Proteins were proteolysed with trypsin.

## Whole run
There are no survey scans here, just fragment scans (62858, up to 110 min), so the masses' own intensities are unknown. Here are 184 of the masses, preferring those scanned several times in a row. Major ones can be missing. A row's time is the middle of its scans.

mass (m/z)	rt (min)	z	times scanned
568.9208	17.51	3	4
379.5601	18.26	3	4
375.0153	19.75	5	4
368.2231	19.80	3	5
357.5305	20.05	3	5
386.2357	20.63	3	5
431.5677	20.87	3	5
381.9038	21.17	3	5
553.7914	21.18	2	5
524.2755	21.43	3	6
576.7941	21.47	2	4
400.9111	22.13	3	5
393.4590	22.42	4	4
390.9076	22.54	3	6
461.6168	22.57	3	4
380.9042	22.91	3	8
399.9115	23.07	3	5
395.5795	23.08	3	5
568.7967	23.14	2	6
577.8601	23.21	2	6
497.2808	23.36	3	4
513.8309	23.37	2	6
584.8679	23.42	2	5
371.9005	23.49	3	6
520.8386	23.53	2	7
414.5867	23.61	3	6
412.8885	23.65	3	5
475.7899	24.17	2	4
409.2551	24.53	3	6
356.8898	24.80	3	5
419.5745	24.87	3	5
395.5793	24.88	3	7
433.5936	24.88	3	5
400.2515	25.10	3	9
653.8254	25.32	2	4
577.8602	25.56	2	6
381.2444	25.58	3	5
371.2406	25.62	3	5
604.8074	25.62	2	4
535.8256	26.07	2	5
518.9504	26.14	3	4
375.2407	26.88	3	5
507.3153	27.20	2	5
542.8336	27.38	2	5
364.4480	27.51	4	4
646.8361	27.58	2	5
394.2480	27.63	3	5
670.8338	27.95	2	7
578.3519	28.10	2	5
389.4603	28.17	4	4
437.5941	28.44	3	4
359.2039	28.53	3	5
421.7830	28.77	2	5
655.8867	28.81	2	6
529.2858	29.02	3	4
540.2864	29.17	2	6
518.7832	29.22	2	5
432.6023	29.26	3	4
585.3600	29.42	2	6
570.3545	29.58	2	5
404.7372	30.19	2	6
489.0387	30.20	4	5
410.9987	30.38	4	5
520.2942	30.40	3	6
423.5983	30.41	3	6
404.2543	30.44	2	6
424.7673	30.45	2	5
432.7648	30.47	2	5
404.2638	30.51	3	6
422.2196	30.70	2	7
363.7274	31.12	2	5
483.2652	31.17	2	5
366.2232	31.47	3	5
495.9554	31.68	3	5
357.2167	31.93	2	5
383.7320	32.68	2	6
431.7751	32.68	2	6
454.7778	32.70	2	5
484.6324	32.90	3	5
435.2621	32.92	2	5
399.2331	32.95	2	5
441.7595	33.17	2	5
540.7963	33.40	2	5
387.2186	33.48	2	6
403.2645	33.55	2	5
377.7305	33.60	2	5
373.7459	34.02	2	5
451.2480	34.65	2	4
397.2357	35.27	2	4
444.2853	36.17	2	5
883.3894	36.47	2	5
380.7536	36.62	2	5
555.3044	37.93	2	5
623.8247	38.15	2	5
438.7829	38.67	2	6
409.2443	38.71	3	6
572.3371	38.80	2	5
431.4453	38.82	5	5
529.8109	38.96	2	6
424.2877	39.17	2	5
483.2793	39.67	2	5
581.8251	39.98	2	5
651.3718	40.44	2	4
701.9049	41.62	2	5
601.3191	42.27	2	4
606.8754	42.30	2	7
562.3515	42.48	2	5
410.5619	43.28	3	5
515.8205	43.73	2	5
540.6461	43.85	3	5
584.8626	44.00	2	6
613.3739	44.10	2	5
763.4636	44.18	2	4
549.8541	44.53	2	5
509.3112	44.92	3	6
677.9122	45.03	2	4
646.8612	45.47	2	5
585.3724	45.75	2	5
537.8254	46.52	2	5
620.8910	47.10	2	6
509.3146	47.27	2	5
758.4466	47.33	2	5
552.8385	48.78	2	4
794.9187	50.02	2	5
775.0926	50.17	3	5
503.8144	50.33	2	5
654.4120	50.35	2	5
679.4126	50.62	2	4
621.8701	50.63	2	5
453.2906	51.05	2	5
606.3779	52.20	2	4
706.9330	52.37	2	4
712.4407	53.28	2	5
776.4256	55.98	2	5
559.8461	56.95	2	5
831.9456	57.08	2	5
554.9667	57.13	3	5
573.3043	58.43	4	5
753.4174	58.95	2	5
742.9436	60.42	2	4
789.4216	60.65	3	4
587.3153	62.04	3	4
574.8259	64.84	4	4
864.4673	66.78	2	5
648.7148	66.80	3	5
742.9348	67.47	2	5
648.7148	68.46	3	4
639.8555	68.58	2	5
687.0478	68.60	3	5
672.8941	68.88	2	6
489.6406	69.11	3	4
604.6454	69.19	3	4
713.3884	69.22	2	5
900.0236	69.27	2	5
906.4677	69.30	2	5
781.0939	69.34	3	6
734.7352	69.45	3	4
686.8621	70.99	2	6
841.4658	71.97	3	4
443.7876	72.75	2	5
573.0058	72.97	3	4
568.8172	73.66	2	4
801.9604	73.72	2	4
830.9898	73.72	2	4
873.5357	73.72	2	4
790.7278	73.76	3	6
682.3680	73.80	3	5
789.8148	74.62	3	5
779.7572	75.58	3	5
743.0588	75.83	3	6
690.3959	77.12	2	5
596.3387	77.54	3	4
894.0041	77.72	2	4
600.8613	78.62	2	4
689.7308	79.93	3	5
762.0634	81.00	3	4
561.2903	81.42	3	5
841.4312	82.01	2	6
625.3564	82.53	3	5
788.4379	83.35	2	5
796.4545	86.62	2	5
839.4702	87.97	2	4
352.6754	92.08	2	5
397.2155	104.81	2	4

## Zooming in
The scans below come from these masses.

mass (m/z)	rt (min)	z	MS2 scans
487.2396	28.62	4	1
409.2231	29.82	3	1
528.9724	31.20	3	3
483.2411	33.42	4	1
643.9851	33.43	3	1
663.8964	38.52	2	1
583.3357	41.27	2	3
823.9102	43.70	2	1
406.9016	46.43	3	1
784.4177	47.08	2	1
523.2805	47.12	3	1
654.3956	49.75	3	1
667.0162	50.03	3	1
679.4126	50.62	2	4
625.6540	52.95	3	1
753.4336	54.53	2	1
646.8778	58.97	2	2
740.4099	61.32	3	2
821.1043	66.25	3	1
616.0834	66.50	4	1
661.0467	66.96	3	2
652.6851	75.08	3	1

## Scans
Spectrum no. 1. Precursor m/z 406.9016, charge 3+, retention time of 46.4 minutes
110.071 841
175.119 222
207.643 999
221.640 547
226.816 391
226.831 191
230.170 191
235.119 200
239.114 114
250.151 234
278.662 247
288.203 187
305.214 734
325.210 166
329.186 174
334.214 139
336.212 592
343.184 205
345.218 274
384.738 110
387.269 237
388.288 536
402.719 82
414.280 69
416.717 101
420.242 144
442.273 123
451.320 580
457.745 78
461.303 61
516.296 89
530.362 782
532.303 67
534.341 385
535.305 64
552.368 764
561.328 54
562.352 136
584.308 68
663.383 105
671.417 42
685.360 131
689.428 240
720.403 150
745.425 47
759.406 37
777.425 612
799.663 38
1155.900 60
Rank 1: [TMTpro]-HGGEFVLR
Certainty: 0.99
Fragment matches: 110.071 imm(H), 175.119 y1, 221.640 b1^2, 250.151 b2^2, 278.662 b3^2, 288.203 y2, 305.214 cleaved tag, 343.184 b4^2, 387.269 y3, 414.280 a1, 416.717 b5^2, 442.273 b1, 534.341 y4, 663.383 y5, 685.360 b4, 720.403 y6, 777.425 y7

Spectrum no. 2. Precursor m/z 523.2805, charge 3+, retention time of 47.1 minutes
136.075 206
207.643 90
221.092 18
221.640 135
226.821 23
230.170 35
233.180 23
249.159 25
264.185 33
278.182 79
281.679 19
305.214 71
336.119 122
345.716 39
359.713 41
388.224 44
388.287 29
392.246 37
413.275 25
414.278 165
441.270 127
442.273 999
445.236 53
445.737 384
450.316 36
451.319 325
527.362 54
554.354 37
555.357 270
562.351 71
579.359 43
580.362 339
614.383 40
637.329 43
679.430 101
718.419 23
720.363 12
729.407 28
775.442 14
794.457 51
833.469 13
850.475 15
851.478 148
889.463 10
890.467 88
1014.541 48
Rank 1: [TMTpro]-SMNTTDYK[TMTpro]
Certainty: 0.90
Fragment matches: 136.075 imm(Y), 305.214 cleaved tag, 392.246 b1, 451.319 y1, 614.383 y2, 637.329 b3, 720.363 b4-18, 729.407 y3
Likely co-fragmented peptide: [TMTpro]-HIYGDVEK[TMTpro] (3+, m/z 523.63): 555.357 b2, 580.362 y2, 679.430 y3, 718.419 b3, 775.442 b4, 794.457 y4, 851.478 y5, 890.467 b5, 1014.541 y6

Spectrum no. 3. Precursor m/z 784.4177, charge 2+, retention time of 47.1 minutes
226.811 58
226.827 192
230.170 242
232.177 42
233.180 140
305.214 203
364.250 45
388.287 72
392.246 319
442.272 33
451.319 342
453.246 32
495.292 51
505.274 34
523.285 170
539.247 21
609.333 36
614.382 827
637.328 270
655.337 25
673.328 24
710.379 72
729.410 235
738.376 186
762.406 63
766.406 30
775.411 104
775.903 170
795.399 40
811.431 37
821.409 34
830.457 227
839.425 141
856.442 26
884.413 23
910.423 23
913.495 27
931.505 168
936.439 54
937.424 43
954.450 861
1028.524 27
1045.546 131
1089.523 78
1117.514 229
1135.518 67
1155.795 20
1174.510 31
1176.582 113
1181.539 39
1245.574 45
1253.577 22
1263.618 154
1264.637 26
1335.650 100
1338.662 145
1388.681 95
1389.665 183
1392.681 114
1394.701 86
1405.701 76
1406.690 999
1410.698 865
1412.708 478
The same neutral mass as scan 2, in a different charge state and at about the same time. The peaks in common include scan 2's b1, b3, y1, y2 and y3.
Rank 1: [TMTpro]-SMNTTDYK[TMTpro]
Certainty: 0.99
Fragment matches: 305.214 cleaved tag, 364.250 a1, 392.246 b1, 451.319 y1, 495.292 a2, 505.274 b2-18, 523.285 b2, 609.333 a3, 614.382 y2, 637.328 b3, 710.379 a4, 729.410 y3, 738.376 b4, 775.411 precursor-18^2, 775.903 precursor-17^2, 811.431 a5, 821.409 b5-18, 830.457 y4, 839.425 b5, 913.495 y5-18, 931.505 y5, 936.439 b6-18, 937.424 b6-17, 954.450 b6, 1028.524 y6-17, 1045.546 y6, 1089.523 a7, 1117.514 b7, 1176.582 y7

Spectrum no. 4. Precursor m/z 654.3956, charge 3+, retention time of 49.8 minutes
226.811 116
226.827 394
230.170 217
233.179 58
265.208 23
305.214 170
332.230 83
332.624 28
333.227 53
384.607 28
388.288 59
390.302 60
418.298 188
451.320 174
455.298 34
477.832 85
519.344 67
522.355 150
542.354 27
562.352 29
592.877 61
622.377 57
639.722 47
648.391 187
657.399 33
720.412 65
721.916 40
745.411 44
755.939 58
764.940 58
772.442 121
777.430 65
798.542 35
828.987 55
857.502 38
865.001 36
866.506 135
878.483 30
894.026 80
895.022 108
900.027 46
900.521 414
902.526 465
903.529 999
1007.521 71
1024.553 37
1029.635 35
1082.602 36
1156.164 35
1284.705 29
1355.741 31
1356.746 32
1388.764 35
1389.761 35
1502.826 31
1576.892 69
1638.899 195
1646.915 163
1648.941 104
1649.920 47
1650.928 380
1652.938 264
Rank 1: [TMTpro]-LTEETEK[TMTpro]AK[TMTpro]
Certainty: 0.99
Fragment matches: 305.214 cleaved tag, 390.302 a1, 418.298 b1, 451.320 y1, 477.832 y3^2, 519.344 b2, 522.355 y2, 542.354 y4^2, 592.877 y5^2, 648.391 b3, 657.399 y6^2, 720.412 b7^2, 721.916 y7^2, 755.939 b8^2, 772.442 y8^2, 777.430 b4, 878.483 b5, 1007.521 b6

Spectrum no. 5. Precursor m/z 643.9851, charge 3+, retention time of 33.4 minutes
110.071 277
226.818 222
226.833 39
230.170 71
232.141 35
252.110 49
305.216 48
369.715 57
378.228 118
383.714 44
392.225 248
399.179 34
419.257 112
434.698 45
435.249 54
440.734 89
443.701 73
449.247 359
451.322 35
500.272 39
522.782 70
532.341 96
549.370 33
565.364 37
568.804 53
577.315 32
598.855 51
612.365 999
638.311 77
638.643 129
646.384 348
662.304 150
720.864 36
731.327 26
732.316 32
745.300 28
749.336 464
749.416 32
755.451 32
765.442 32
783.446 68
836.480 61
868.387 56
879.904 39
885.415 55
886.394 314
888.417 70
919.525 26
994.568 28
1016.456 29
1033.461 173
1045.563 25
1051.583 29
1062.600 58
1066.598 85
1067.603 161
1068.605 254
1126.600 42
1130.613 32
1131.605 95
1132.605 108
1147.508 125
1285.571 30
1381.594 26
Rank 1: [TMTpro]-NLNHNFHSGNMQGR
Certainty: 0.99
Fragment matches: 110.071 imm(H), 232.141 y2, 252.110 internal NH, 305.216 cleaved tag, 383.714 b4-17^2, 392.225 b4^2, 399.179 internal HNF, 419.257 b1, 434.698 y8-18^2, 440.734 b5-17^2, 443.701 y8^2, 449.247 b5^2, 522.782 b6^2, 532.341 b2, 638.311 precursor-17^3, 638.643 precursor-17^3+i, 646.384 b3, 662.304 y6, 731.327 y7-18, 732.316 y7-17, 749.336 y7, 755.451 a4, 783.446 b4, 868.387 y8-18, 886.394 y8, 1033.461 y9, 1147.508 y10

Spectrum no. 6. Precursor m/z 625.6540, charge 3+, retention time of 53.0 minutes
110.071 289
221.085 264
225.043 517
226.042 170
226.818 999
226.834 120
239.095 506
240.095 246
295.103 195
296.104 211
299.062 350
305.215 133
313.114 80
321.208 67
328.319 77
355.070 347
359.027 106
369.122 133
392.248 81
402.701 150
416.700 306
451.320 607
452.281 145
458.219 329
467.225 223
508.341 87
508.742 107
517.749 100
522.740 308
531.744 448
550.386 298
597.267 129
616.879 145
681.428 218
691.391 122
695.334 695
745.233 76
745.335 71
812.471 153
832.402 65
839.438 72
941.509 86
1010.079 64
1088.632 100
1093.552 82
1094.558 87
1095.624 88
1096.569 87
Rank 1: [TMTpro]-SMGDHTEMMVK[TMTpro] selected as M+1
Certainty: 0.99
Fragment matches: 110.071 imm(H), 305.215 cleaved tag, 392.248 b1, 416.700 b5^2, 451.320 y1, 458.219 b6-18^2, 467.225 b6^2, 522.740 b7-18^2, 531.744 b7^2, 550.386 y2, 597.267 b8^2, 681.428 y3, 695.334 b4, 812.471 y4, 832.402 b5, 941.509 y5

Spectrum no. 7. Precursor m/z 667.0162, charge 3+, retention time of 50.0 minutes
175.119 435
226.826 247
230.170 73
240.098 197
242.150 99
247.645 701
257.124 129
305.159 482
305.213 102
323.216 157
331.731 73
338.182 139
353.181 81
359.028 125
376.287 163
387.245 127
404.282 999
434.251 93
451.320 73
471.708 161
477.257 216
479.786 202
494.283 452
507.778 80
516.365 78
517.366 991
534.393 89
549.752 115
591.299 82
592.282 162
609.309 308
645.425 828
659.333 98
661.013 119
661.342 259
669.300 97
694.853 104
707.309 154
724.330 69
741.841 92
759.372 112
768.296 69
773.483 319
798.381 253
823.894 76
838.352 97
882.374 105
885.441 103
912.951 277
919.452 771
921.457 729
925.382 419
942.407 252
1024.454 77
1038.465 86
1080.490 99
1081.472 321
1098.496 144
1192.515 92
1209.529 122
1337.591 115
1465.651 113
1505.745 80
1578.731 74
Rank 1: [TMTpro]-VIQQQGVSMDDYRR
Certainty: 0.99
Fragment matches: 175.119 y1, 242.150 internal IQ, 247.645 y3^2, 257.124 internal QQ, 305.159 y4^2, 305.213 cleaved tag, 376.287 a1, 404.282 b1, 471.708 y7^2, 477.257 y3-17, 494.283 y3, 517.366 b2, 549.752 y9^2, 591.299 y4-18, 592.282 y4-17, 609.309 y4, 645.425 b3, 661.013 precursor-18^3, 661.342 precursor-17^3, 669.300 y11-17^2, 707.309 y5-17, 724.330 y5, 741.841 y12^2, 773.483 b4, 798.381 y13^2, 838.352 y6-17, 925.382 y7-17, 942.407 y7, 1024.454 y8-17, 1080.490 y9-18, 1081.472 y9-17, 1098.496 y9, 1209.529 y10-17, 1337.591 y11-17, 1465.651 y12-17, 1505.745 b11, 1578.731 y13-17

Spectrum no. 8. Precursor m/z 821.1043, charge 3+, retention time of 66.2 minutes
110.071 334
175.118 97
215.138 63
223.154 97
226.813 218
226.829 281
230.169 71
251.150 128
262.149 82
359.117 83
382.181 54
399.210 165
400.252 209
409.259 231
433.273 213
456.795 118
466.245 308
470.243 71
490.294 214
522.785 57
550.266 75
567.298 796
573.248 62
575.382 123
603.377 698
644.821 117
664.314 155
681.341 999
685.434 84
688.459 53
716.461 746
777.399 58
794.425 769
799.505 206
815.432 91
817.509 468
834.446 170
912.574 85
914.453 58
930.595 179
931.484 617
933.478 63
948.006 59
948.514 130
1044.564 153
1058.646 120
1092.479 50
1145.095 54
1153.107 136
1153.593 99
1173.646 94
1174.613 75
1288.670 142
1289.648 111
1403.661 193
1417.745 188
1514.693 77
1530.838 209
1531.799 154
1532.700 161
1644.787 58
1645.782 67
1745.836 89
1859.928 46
Rank 1: [TMTpro]-QGLITLQDDELHINPAHSR
Certainty: 0.99
Fragment matches: 110.071 imm(H), 175.118 y1, 215.138 internal IT, 223.154 internal LH-28, 251.150 internal LH, 262.149 y2, 359.117 internal QDD, 382.181 y3-17, 399.210 y3, 433.273 b1, 466.245 y8^2, 470.243 y4, 490.294 b2, 522.785 y9^2, 550.266 y5-17, 567.298 y5, 575.382 a3, 603.377 b3, 644.821 y11^2, 664.314 y6-17, 681.341 y6, 716.461 b4, 777.399 y7-17, 794.425 y7, 799.505 b5-18, 815.432 precursor-17^3, 817.509 b5, 834.446 b12^2, 912.574 b6-18, 914.453 y8-17, 930.595 b6, 931.484 y8, 948.006 b14^2, 948.514 b14^2+i, 1044.564 y9, 1058.646 b7, 1403.661 y12, 1417.745 b10, 1514.693 y13-17, 1530.838 b11, 1644.787 y14, 1645.782 y14+i, 1745.836 y15

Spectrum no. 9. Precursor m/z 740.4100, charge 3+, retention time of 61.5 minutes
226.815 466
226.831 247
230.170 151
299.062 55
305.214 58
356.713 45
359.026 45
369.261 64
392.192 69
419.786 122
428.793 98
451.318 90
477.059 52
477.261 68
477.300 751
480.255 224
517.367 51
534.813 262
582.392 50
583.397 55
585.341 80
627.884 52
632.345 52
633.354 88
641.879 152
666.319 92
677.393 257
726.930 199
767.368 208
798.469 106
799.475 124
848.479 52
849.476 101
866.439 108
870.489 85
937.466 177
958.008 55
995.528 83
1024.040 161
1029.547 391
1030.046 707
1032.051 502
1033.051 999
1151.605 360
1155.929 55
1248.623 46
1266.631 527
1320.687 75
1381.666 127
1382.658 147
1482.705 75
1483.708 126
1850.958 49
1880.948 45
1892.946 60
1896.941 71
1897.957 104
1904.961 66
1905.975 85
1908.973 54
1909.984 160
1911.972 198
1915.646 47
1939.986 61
Rank 1: [TMTpro]-K[TMTpro]TN[Deamidated]DTLAVTGEAFSR
Certainty: 0.99
Fragment matches: 305.214 cleaved tag, 369.261 b1^2, 392.192 y3-17, 419.786 b2^2, 477.300 b3^2, 480.255 y4, 534.813 b4^2, 585.341 b5^2, 641.879 b6^2, 666.319 y6, 677.393 b7^2, 726.930 b8^2, 767.368 y7, 866.439 y8, 870.489 b11^2, 937.466 y9, 1151.605 y11, 1248.623 y12-18, 1266.631 y12, 1381.666 y13, 1382.658 y13+i, 1482.705 y14, 1483.708 y14+i

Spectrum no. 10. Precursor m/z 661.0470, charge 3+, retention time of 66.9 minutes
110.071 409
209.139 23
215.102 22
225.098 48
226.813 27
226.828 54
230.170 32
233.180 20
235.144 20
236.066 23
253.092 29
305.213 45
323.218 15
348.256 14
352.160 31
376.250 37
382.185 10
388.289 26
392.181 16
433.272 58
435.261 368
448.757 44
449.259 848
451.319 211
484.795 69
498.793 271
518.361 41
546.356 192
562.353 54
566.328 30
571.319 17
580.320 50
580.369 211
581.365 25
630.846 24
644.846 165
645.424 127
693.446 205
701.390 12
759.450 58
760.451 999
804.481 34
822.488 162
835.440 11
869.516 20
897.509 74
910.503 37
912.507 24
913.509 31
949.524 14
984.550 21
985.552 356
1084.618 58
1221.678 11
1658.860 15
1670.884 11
Rank 1: [TMTpro]-AGIVDHVYEIEK[TMTpro]
Certainty: 0.99
Fragment matches: 110.071 imm(H), 215.102 internal VD, 225.098 internal DH-28, 253.092 internal DH, 305.213 cleaved tag, 348.256 a1, 352.160 internal VDH, 376.250 b1, 392.181 internal VYE, 433.272 b2, 449.259 b6^2, 451.319 y1, 498.793 b7^2, 518.361 a3, 546.356 b3, 562.353 y2-18, 571.319 b8-18^2, 580.320 b8^2, 644.846 b9^2, 645.424 b4, 693.446 y3, 701.390 b10^2, 760.451 b5, 804.481 y4-18, 822.488 y4, 869.516 a6, 897.509 b6, 985.552 y5, 1084.618 y6, 1221.678 y7

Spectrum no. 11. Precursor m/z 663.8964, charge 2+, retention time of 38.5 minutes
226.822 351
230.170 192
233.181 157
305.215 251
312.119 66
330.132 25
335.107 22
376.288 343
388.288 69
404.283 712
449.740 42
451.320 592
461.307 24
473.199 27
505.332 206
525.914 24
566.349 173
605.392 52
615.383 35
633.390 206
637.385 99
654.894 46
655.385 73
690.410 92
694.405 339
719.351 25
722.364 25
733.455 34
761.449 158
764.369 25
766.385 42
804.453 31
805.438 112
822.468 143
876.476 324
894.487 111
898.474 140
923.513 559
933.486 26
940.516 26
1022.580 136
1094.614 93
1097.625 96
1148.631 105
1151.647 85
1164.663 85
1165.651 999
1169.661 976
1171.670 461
Rank 1: [TMTpro]-VTQGADK[TMTpro]
Certainty: 0.99
Fragment matches: 305.215 cleaved tag, 376.288 a1, 404.283 b1, 451.320 y1, 505.332 b2, 566.349 y2, 605.392 a3, 615.383 b3-18, 633.390 b3, 637.385 y3, 654.894 precursor-18^2, 655.385 precursor-17^2, 690.410 b4, 694.405 y4, 733.455 a5, 761.449 b5, 804.453 y5-18, 805.438 y5-17, 822.468 y5, 876.476 b6, 923.513 y6

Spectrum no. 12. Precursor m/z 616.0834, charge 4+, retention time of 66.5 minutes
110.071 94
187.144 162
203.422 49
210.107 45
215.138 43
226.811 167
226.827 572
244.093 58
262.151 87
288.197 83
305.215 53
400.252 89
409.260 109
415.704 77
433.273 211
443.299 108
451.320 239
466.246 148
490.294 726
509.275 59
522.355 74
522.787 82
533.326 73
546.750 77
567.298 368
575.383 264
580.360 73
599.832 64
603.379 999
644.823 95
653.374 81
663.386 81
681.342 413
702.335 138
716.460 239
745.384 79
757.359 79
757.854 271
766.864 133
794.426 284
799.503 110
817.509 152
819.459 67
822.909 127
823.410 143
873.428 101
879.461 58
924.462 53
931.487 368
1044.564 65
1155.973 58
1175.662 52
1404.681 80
The same neutral mass as scan 8, in a different charge state and at about the same time. Recurring here: that scan's y5, y6, y7, y8, y8^2, y9, y9^2 and y11^2.
Rank 1: [TMTpro]-QGLITLQDDELHINPAHSR
Certainty: 0.99
Fragment matches: 110.071 imm(H), 187.144 internal IT-28, 215.138 internal IT, 244.093 internal QD, 262.151 y2, 305.215 cleaved tag, 433.273 b1, 466.246 y8^2, 490.294 b2, 522.787 y9^2, 567.298 y5, 575.383 a3, 603.379 b3, 644.823 y11^2, 681.342 y6, 702.335 y12^2, 716.460 b4, 757.359 y13-18^2, 757.854 y13-17^2, 794.426 y7, 799.503 b5-18, 817.509 b5, 822.909 y14^2, 823.410 y14^2+i, 873.428 y15^2, 931.487 y8, 1044.564 y9

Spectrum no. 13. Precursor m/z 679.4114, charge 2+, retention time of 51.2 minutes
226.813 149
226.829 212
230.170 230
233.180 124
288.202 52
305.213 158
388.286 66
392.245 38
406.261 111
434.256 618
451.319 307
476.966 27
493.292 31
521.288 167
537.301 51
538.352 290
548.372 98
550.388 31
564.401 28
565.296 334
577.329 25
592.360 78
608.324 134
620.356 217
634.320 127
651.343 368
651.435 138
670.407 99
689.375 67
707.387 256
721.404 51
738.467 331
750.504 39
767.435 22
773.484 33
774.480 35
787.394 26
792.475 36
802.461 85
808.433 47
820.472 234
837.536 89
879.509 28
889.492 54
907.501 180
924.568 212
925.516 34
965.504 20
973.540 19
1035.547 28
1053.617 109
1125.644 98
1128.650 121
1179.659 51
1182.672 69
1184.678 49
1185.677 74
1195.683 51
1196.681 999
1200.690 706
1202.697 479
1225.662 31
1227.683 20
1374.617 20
Rank 1: [TMTpro]-ESVSLSK[TMTpro]
Certainty: 0.99
Fragment matches: 305.213 cleaved tag, 406.261 a1, 434.256 b1, 451.319 y1, 493.292 a2, 521.288 b2, 538.352 y2, 592.360 a3, 620.356 b3, 651.435 y3, 670.407 precursor-18^2, 689.375 b4-18, 707.387 b4, 738.467 y4, 792.475 a5, 802.461 b5-18, 820.472 b5, 837.536 y5, 879.509 a6, 889.492 b6-18, 907.501 b6, 924.568 y6
Likely co-fragmented peptide: [TMTpro]-STDISVK[TMTpro] (2+, m/z 679.41): 550.388 y2, 608.324 b3, 721.404 b4, 750.504 y4, 808.433 b5

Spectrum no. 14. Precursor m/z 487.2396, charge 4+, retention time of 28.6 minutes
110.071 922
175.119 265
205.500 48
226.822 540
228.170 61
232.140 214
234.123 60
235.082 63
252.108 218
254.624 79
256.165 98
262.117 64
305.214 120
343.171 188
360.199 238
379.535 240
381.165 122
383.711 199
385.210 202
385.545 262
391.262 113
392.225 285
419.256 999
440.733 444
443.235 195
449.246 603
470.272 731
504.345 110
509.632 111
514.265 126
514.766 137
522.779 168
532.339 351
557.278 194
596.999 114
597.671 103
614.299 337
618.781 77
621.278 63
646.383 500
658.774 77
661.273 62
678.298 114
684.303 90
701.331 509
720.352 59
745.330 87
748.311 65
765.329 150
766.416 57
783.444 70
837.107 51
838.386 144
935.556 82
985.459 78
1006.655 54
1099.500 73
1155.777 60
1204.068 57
Against scan 5, the neutral mass is about 16.00 Da heavier. Recurring here: scan 5's b1, b2, b3, b4, b4^2, b5^2, b6^2 and y2. Shifted by that mass: scan 5's y6 to 678.298, y7 to 765.329.
Rank 1: [TMTpro]-NLNHNFHSGNM[Oxidation]QGR
Certainty: 0.99
Fragment matches: 110.071 imm(H), 175.119 y1, 232.140 y2, 234.123 internal NF-28, 252.108 internal NH, 262.117 internal NF, 305.214 cleaved tag, 343.171 y3-17, 360.199 y3, 383.711 b4-17^2, 391.262 a1, 392.225 b4^2, 419.256 b1, 440.733 b5-17^2, 443.235 y4-64, 449.246 b5^2, 504.345 a2, 514.265 b6-17^2, 514.766 b6-17^2+i, 522.779 b6^2, 532.339 b2, 557.278 y5-64, 614.299 y6-64, 621.278 y5, 646.383 b3, 661.273 y6-17, 678.298 y6, 701.331 y7-64, 720.352 b10^2, 765.329 y7, 766.416 b4-17, 783.444 b4, 838.386 y8-64, 985.459 y9-64, 1099.500 y10-64

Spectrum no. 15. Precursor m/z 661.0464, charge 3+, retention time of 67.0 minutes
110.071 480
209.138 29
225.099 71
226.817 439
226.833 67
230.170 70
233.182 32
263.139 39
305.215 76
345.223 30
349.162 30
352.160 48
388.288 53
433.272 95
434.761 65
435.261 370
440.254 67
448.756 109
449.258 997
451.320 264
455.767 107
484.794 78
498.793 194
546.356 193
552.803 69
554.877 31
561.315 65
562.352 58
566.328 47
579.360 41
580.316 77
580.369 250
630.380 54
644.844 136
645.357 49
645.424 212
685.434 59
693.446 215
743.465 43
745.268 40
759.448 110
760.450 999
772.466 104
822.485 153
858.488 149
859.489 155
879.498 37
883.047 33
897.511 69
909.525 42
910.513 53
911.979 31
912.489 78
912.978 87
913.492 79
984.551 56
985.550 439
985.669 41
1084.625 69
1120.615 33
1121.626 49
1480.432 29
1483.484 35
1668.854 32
Same precursor as scan 10 and at about the same time. Recurring here: that scan's b6^2, b7^2, b9^2, y1, y3, y4, y5 and y6.
Rank 1: [TMTpro]-AGIVDHVYEIEK[TMTpro]
Certainty: 0.99
Fragment matches: 110.071 imm(H), 263.139 internal VY, 305.215 cleaved tag, 352.160 internal VDH, 433.272 b2, 440.254 b6-18^2, 449.258 b6^2, 451.320 y1, 498.793 b7^2, 546.356 b3, 562.352 y2-18, 644.844 b9^2, 645.424 b4, 693.446 y3, 760.450 b5, 822.485 y4, 879.498 b6-18, 897.511 b6, 985.550 y5, 1084.625 y6

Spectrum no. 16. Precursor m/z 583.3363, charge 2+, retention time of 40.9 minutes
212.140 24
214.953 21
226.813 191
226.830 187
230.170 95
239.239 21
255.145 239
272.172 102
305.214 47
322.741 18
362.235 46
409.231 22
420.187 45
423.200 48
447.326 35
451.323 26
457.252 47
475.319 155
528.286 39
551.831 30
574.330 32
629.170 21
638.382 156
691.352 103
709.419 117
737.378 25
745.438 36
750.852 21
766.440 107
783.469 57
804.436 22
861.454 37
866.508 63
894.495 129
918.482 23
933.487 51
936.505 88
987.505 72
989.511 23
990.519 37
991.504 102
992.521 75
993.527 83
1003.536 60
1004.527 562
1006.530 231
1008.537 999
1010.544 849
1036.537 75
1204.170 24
Rank 1: [TMTpro]-GIYAGQPR
Certainty: 0.99
Fragment matches: 255.145 y2-17, 272.172 y2, 305.214 cleaved tag, 362.235 b1, 420.187 internal YAGQ, 447.326 a2, 457.252 y4, 475.319 b2, 528.286 y5, 574.330 precursor-18^2, 638.382 b3, 691.352 y6, 709.419 b4, 766.440 b5, 804.436 y7, 866.508 a6, 894.495 b6

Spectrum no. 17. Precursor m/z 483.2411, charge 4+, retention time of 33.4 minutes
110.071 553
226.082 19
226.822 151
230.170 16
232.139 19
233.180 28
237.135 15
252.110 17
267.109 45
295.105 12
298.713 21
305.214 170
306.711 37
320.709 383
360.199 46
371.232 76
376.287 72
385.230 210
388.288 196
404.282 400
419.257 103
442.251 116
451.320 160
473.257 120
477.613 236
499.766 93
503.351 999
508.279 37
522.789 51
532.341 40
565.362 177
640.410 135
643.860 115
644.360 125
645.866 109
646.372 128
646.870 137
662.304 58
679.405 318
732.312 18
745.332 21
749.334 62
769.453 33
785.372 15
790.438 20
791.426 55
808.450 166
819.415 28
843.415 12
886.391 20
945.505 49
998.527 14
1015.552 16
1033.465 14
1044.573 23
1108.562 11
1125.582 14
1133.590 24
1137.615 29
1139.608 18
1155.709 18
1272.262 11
Same neutral mass as scan 5, at another charge and at about the same time. Shared peaks include that scan's b1, b2, y2, y6, y7, y8 and y9.
Rank 1: [TMTpro]-NLNHNFHSGNMQGR
Certainty: 0.99
Fragment matches: 110.071 imm(H), 232.139 y2, 305.214 cleaved tag, 360.199 y3, 419.257 b1, 532.341 b2, 662.304 y6, 732.312 y7-17, 749.334 y7, 886.391 y8, 1033.465 y9
Likely co-fragmented peptide: [TMTpro]-VVHENNK[TMTpro] (3+, m/z 483.29): 451.320 y1, 503.351 b2, 565.362 y2, 640.410 b3, 679.405 y3, 769.453 b4, 808.450 y4, 945.505 y5, 1044.573 y6

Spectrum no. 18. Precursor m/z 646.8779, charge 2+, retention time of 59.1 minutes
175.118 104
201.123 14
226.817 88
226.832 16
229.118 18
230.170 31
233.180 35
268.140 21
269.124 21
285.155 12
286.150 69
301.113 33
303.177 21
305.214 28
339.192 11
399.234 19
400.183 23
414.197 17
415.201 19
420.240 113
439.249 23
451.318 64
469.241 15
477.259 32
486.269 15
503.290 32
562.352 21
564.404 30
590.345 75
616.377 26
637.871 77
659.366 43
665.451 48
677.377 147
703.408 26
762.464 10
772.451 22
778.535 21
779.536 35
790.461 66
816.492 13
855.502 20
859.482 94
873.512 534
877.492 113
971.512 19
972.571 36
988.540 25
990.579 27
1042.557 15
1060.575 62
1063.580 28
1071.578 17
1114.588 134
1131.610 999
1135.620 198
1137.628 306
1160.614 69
Rank 1: [TMTpro]-DGLSISIQR
Certainty: 0.99
Fragment matches: 175.118 y1, 201.123 internal LS, 286.150 y2-17, 303.177 y2, 305.214 cleaved tag, 399.234 y3-17, 420.240 b1, 477.259 b2, 486.269 y4-17, 503.290 y4, 562.352 a3, 590.345 b3, 616.377 y5, 637.871 precursor-18^2, 659.366 b4-18, 677.377 b4, 703.408 y6, 762.464 a5, 772.451 b5-18, 790.461 b5, 816.492 y7, 855.502 y8-18, 859.482 b6-18, 873.512 y8, 877.492 b6, 972.571 b7-18, 990.579 b7

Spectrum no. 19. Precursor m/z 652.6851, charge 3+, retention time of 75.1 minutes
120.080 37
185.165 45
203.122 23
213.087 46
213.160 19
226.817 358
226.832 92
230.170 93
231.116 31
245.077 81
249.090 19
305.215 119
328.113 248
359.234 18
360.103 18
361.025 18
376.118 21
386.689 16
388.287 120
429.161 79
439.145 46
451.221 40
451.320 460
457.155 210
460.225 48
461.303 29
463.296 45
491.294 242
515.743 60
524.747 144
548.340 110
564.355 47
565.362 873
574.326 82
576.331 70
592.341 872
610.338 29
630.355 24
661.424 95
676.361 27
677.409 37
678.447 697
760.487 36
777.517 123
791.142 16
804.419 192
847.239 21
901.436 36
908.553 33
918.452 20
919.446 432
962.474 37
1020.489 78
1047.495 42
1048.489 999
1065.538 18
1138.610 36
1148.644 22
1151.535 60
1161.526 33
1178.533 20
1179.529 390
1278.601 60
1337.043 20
Rank 1: [TMTpro]-WTPDDEMVLNK[TMTpro]
Certainty: 0.99
Fragment matches: 185.165 internal VL-28, 203.122 internal MV-28, 213.087 internal PD, 213.160 internal VL, 231.116 internal MV, 245.077 internal DE, 305.215 cleaved tag, 328.113 internal PDD, 360.103 internal DDE, 376.118 internal DEM, 429.161 internal TPDD, 451.320 y1, 457.155 internal PDDE, 463.296 a1, 491.294 b1, 548.340 y2-17, 565.362 y2, 574.326 b2-18, 592.341 b2, 661.424 y3-17, 678.447 y3, 760.487 y4-17, 777.517 y4, 804.419 b4, 901.436 b5-18, 908.553 y5, 919.446 b5, 1020.489 a6, 1048.489 b6, 1151.535 a7, 1161.526 b7-18, 1179.529 b7, 1278.601 b8

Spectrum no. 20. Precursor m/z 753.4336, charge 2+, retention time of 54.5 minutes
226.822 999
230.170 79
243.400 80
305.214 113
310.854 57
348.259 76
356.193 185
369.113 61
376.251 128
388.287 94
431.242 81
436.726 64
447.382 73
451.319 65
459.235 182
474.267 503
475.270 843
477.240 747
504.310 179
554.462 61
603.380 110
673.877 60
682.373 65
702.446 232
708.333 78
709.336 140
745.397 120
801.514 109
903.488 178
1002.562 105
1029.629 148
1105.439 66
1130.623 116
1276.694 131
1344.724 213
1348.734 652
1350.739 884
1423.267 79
Rank 1: [TMTpro]-AQVVVLDSNTR
Certainty: 0.99
Fragment matches: 305.214 cleaved tag, 348.259 a1, 376.251 b1, 459.235 y4-18, 477.240 y4, 504.310 b2, 603.380 b3, 702.446 b4, 801.514 b5, 903.488 y8, 1002.562 y9, 1029.629 b7, 1130.623 y10

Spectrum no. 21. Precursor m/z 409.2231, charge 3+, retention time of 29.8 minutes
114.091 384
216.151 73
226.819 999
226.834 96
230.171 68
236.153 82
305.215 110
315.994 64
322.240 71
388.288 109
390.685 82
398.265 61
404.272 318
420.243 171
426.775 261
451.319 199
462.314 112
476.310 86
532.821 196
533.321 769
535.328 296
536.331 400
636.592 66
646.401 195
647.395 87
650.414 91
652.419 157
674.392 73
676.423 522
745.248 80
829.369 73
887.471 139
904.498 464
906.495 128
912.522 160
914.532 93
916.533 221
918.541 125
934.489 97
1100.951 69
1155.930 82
Rank 1: unknown

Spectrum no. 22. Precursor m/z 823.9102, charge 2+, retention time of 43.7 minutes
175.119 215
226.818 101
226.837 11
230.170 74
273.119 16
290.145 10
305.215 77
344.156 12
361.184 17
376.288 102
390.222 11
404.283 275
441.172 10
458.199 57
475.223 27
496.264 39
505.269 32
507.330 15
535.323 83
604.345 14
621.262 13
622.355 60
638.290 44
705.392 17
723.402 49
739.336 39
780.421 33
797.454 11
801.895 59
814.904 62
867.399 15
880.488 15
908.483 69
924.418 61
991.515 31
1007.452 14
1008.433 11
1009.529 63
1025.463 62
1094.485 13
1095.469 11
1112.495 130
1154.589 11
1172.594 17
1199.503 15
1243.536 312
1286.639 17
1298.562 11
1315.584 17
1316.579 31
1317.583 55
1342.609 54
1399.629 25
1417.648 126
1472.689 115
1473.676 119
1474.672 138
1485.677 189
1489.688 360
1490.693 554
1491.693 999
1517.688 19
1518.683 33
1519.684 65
Rank 1: [TMTpro]-VMSTGQTYNADR
Certainty: 0.99
Fragment matches: 175.119 y1, 273.119 y2-17, 290.145 y2, 305.215 cleaved tag, 344.156 y3-17, 361.184 y3, 376.288 a1, 404.283 b1, 458.199 y4-17, 475.223 y4, 507.330 a2, 535.323 b2, 604.345 b3-18, 621.262 y5-17, 622.355 b3, 638.290 y5, 705.392 b4-18, 723.402 b4, 739.336 y6, 780.421 b5, 814.904 precursor-18^2, 867.399 y7, 880.488 a6, 908.483 b6, 924.418 y8, 991.515 b7-18, 1007.452 y9-18, 1008.433 y9-17, 1009.529 b7, 1025.463 y9, 1094.485 y10-18, 1095.469 y10-17, 1112.495 y10, 1154.589 b8-18, 1172.594 b8, 1243.536 y11, 1286.639 b9, 1472.689 b11

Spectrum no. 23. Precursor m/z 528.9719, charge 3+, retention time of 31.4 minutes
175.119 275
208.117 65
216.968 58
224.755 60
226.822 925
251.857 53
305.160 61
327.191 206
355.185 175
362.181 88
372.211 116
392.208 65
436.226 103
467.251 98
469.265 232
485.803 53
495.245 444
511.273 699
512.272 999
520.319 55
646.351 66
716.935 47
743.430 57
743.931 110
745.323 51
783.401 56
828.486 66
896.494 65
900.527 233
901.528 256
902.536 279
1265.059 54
Rank 1: none found

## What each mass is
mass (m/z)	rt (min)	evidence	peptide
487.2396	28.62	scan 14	[TMTpro]-NLNHNFHSGNM[Oxidation]QGR
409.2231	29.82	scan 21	unknown
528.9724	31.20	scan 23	unknown
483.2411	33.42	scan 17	[TMTpro]-NLNHNFHSGNMQGR
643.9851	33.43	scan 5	[TMTpro]-NLNHNFHSGNMQGR
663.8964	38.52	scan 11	[TMTpro]-VTQGADK[TMTpro]
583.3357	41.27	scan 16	[TMTpro]-GIYAGQPR
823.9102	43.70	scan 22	[TMTpro]-VMSTGQTYNADR
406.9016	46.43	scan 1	[TMTpro]-HGGEFVLR
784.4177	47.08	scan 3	[TMTpro]-SMNTTDYK[TMTpro]
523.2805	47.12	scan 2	[TMTpro]-SMNTTDYK[TMTpro]
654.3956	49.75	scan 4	[TMTpro]-LTEETEK[TMTpro]AK[TMTpro]
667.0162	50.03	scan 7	[TMTpro]-VIQQQGVSMDDYRR
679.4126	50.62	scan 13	[TMTpro]-ESVSLSK[TMTpro]
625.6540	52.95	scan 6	[TMTpro]-SMGDHTEMMVK[TMTpro] selected as M+1
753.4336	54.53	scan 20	[TMTpro]-AQVVVLDSNTR
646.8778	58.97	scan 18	[TMTpro]-DGLSISIQR
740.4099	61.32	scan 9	[TMTpro]-K[TMTpro]TN[Deamidated]DTLAVTGEAFSR
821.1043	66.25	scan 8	[TMTpro]-QGLITLQDDELHINPAHSR
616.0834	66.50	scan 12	[TMTpro]-QGLITLQDDELHINPAHSR
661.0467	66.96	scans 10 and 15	[TMTpro]-AGIVDHVYEIEK[TMTpro]
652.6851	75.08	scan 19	[TMTpro]-WTPDDEMVLNK[TMTpro]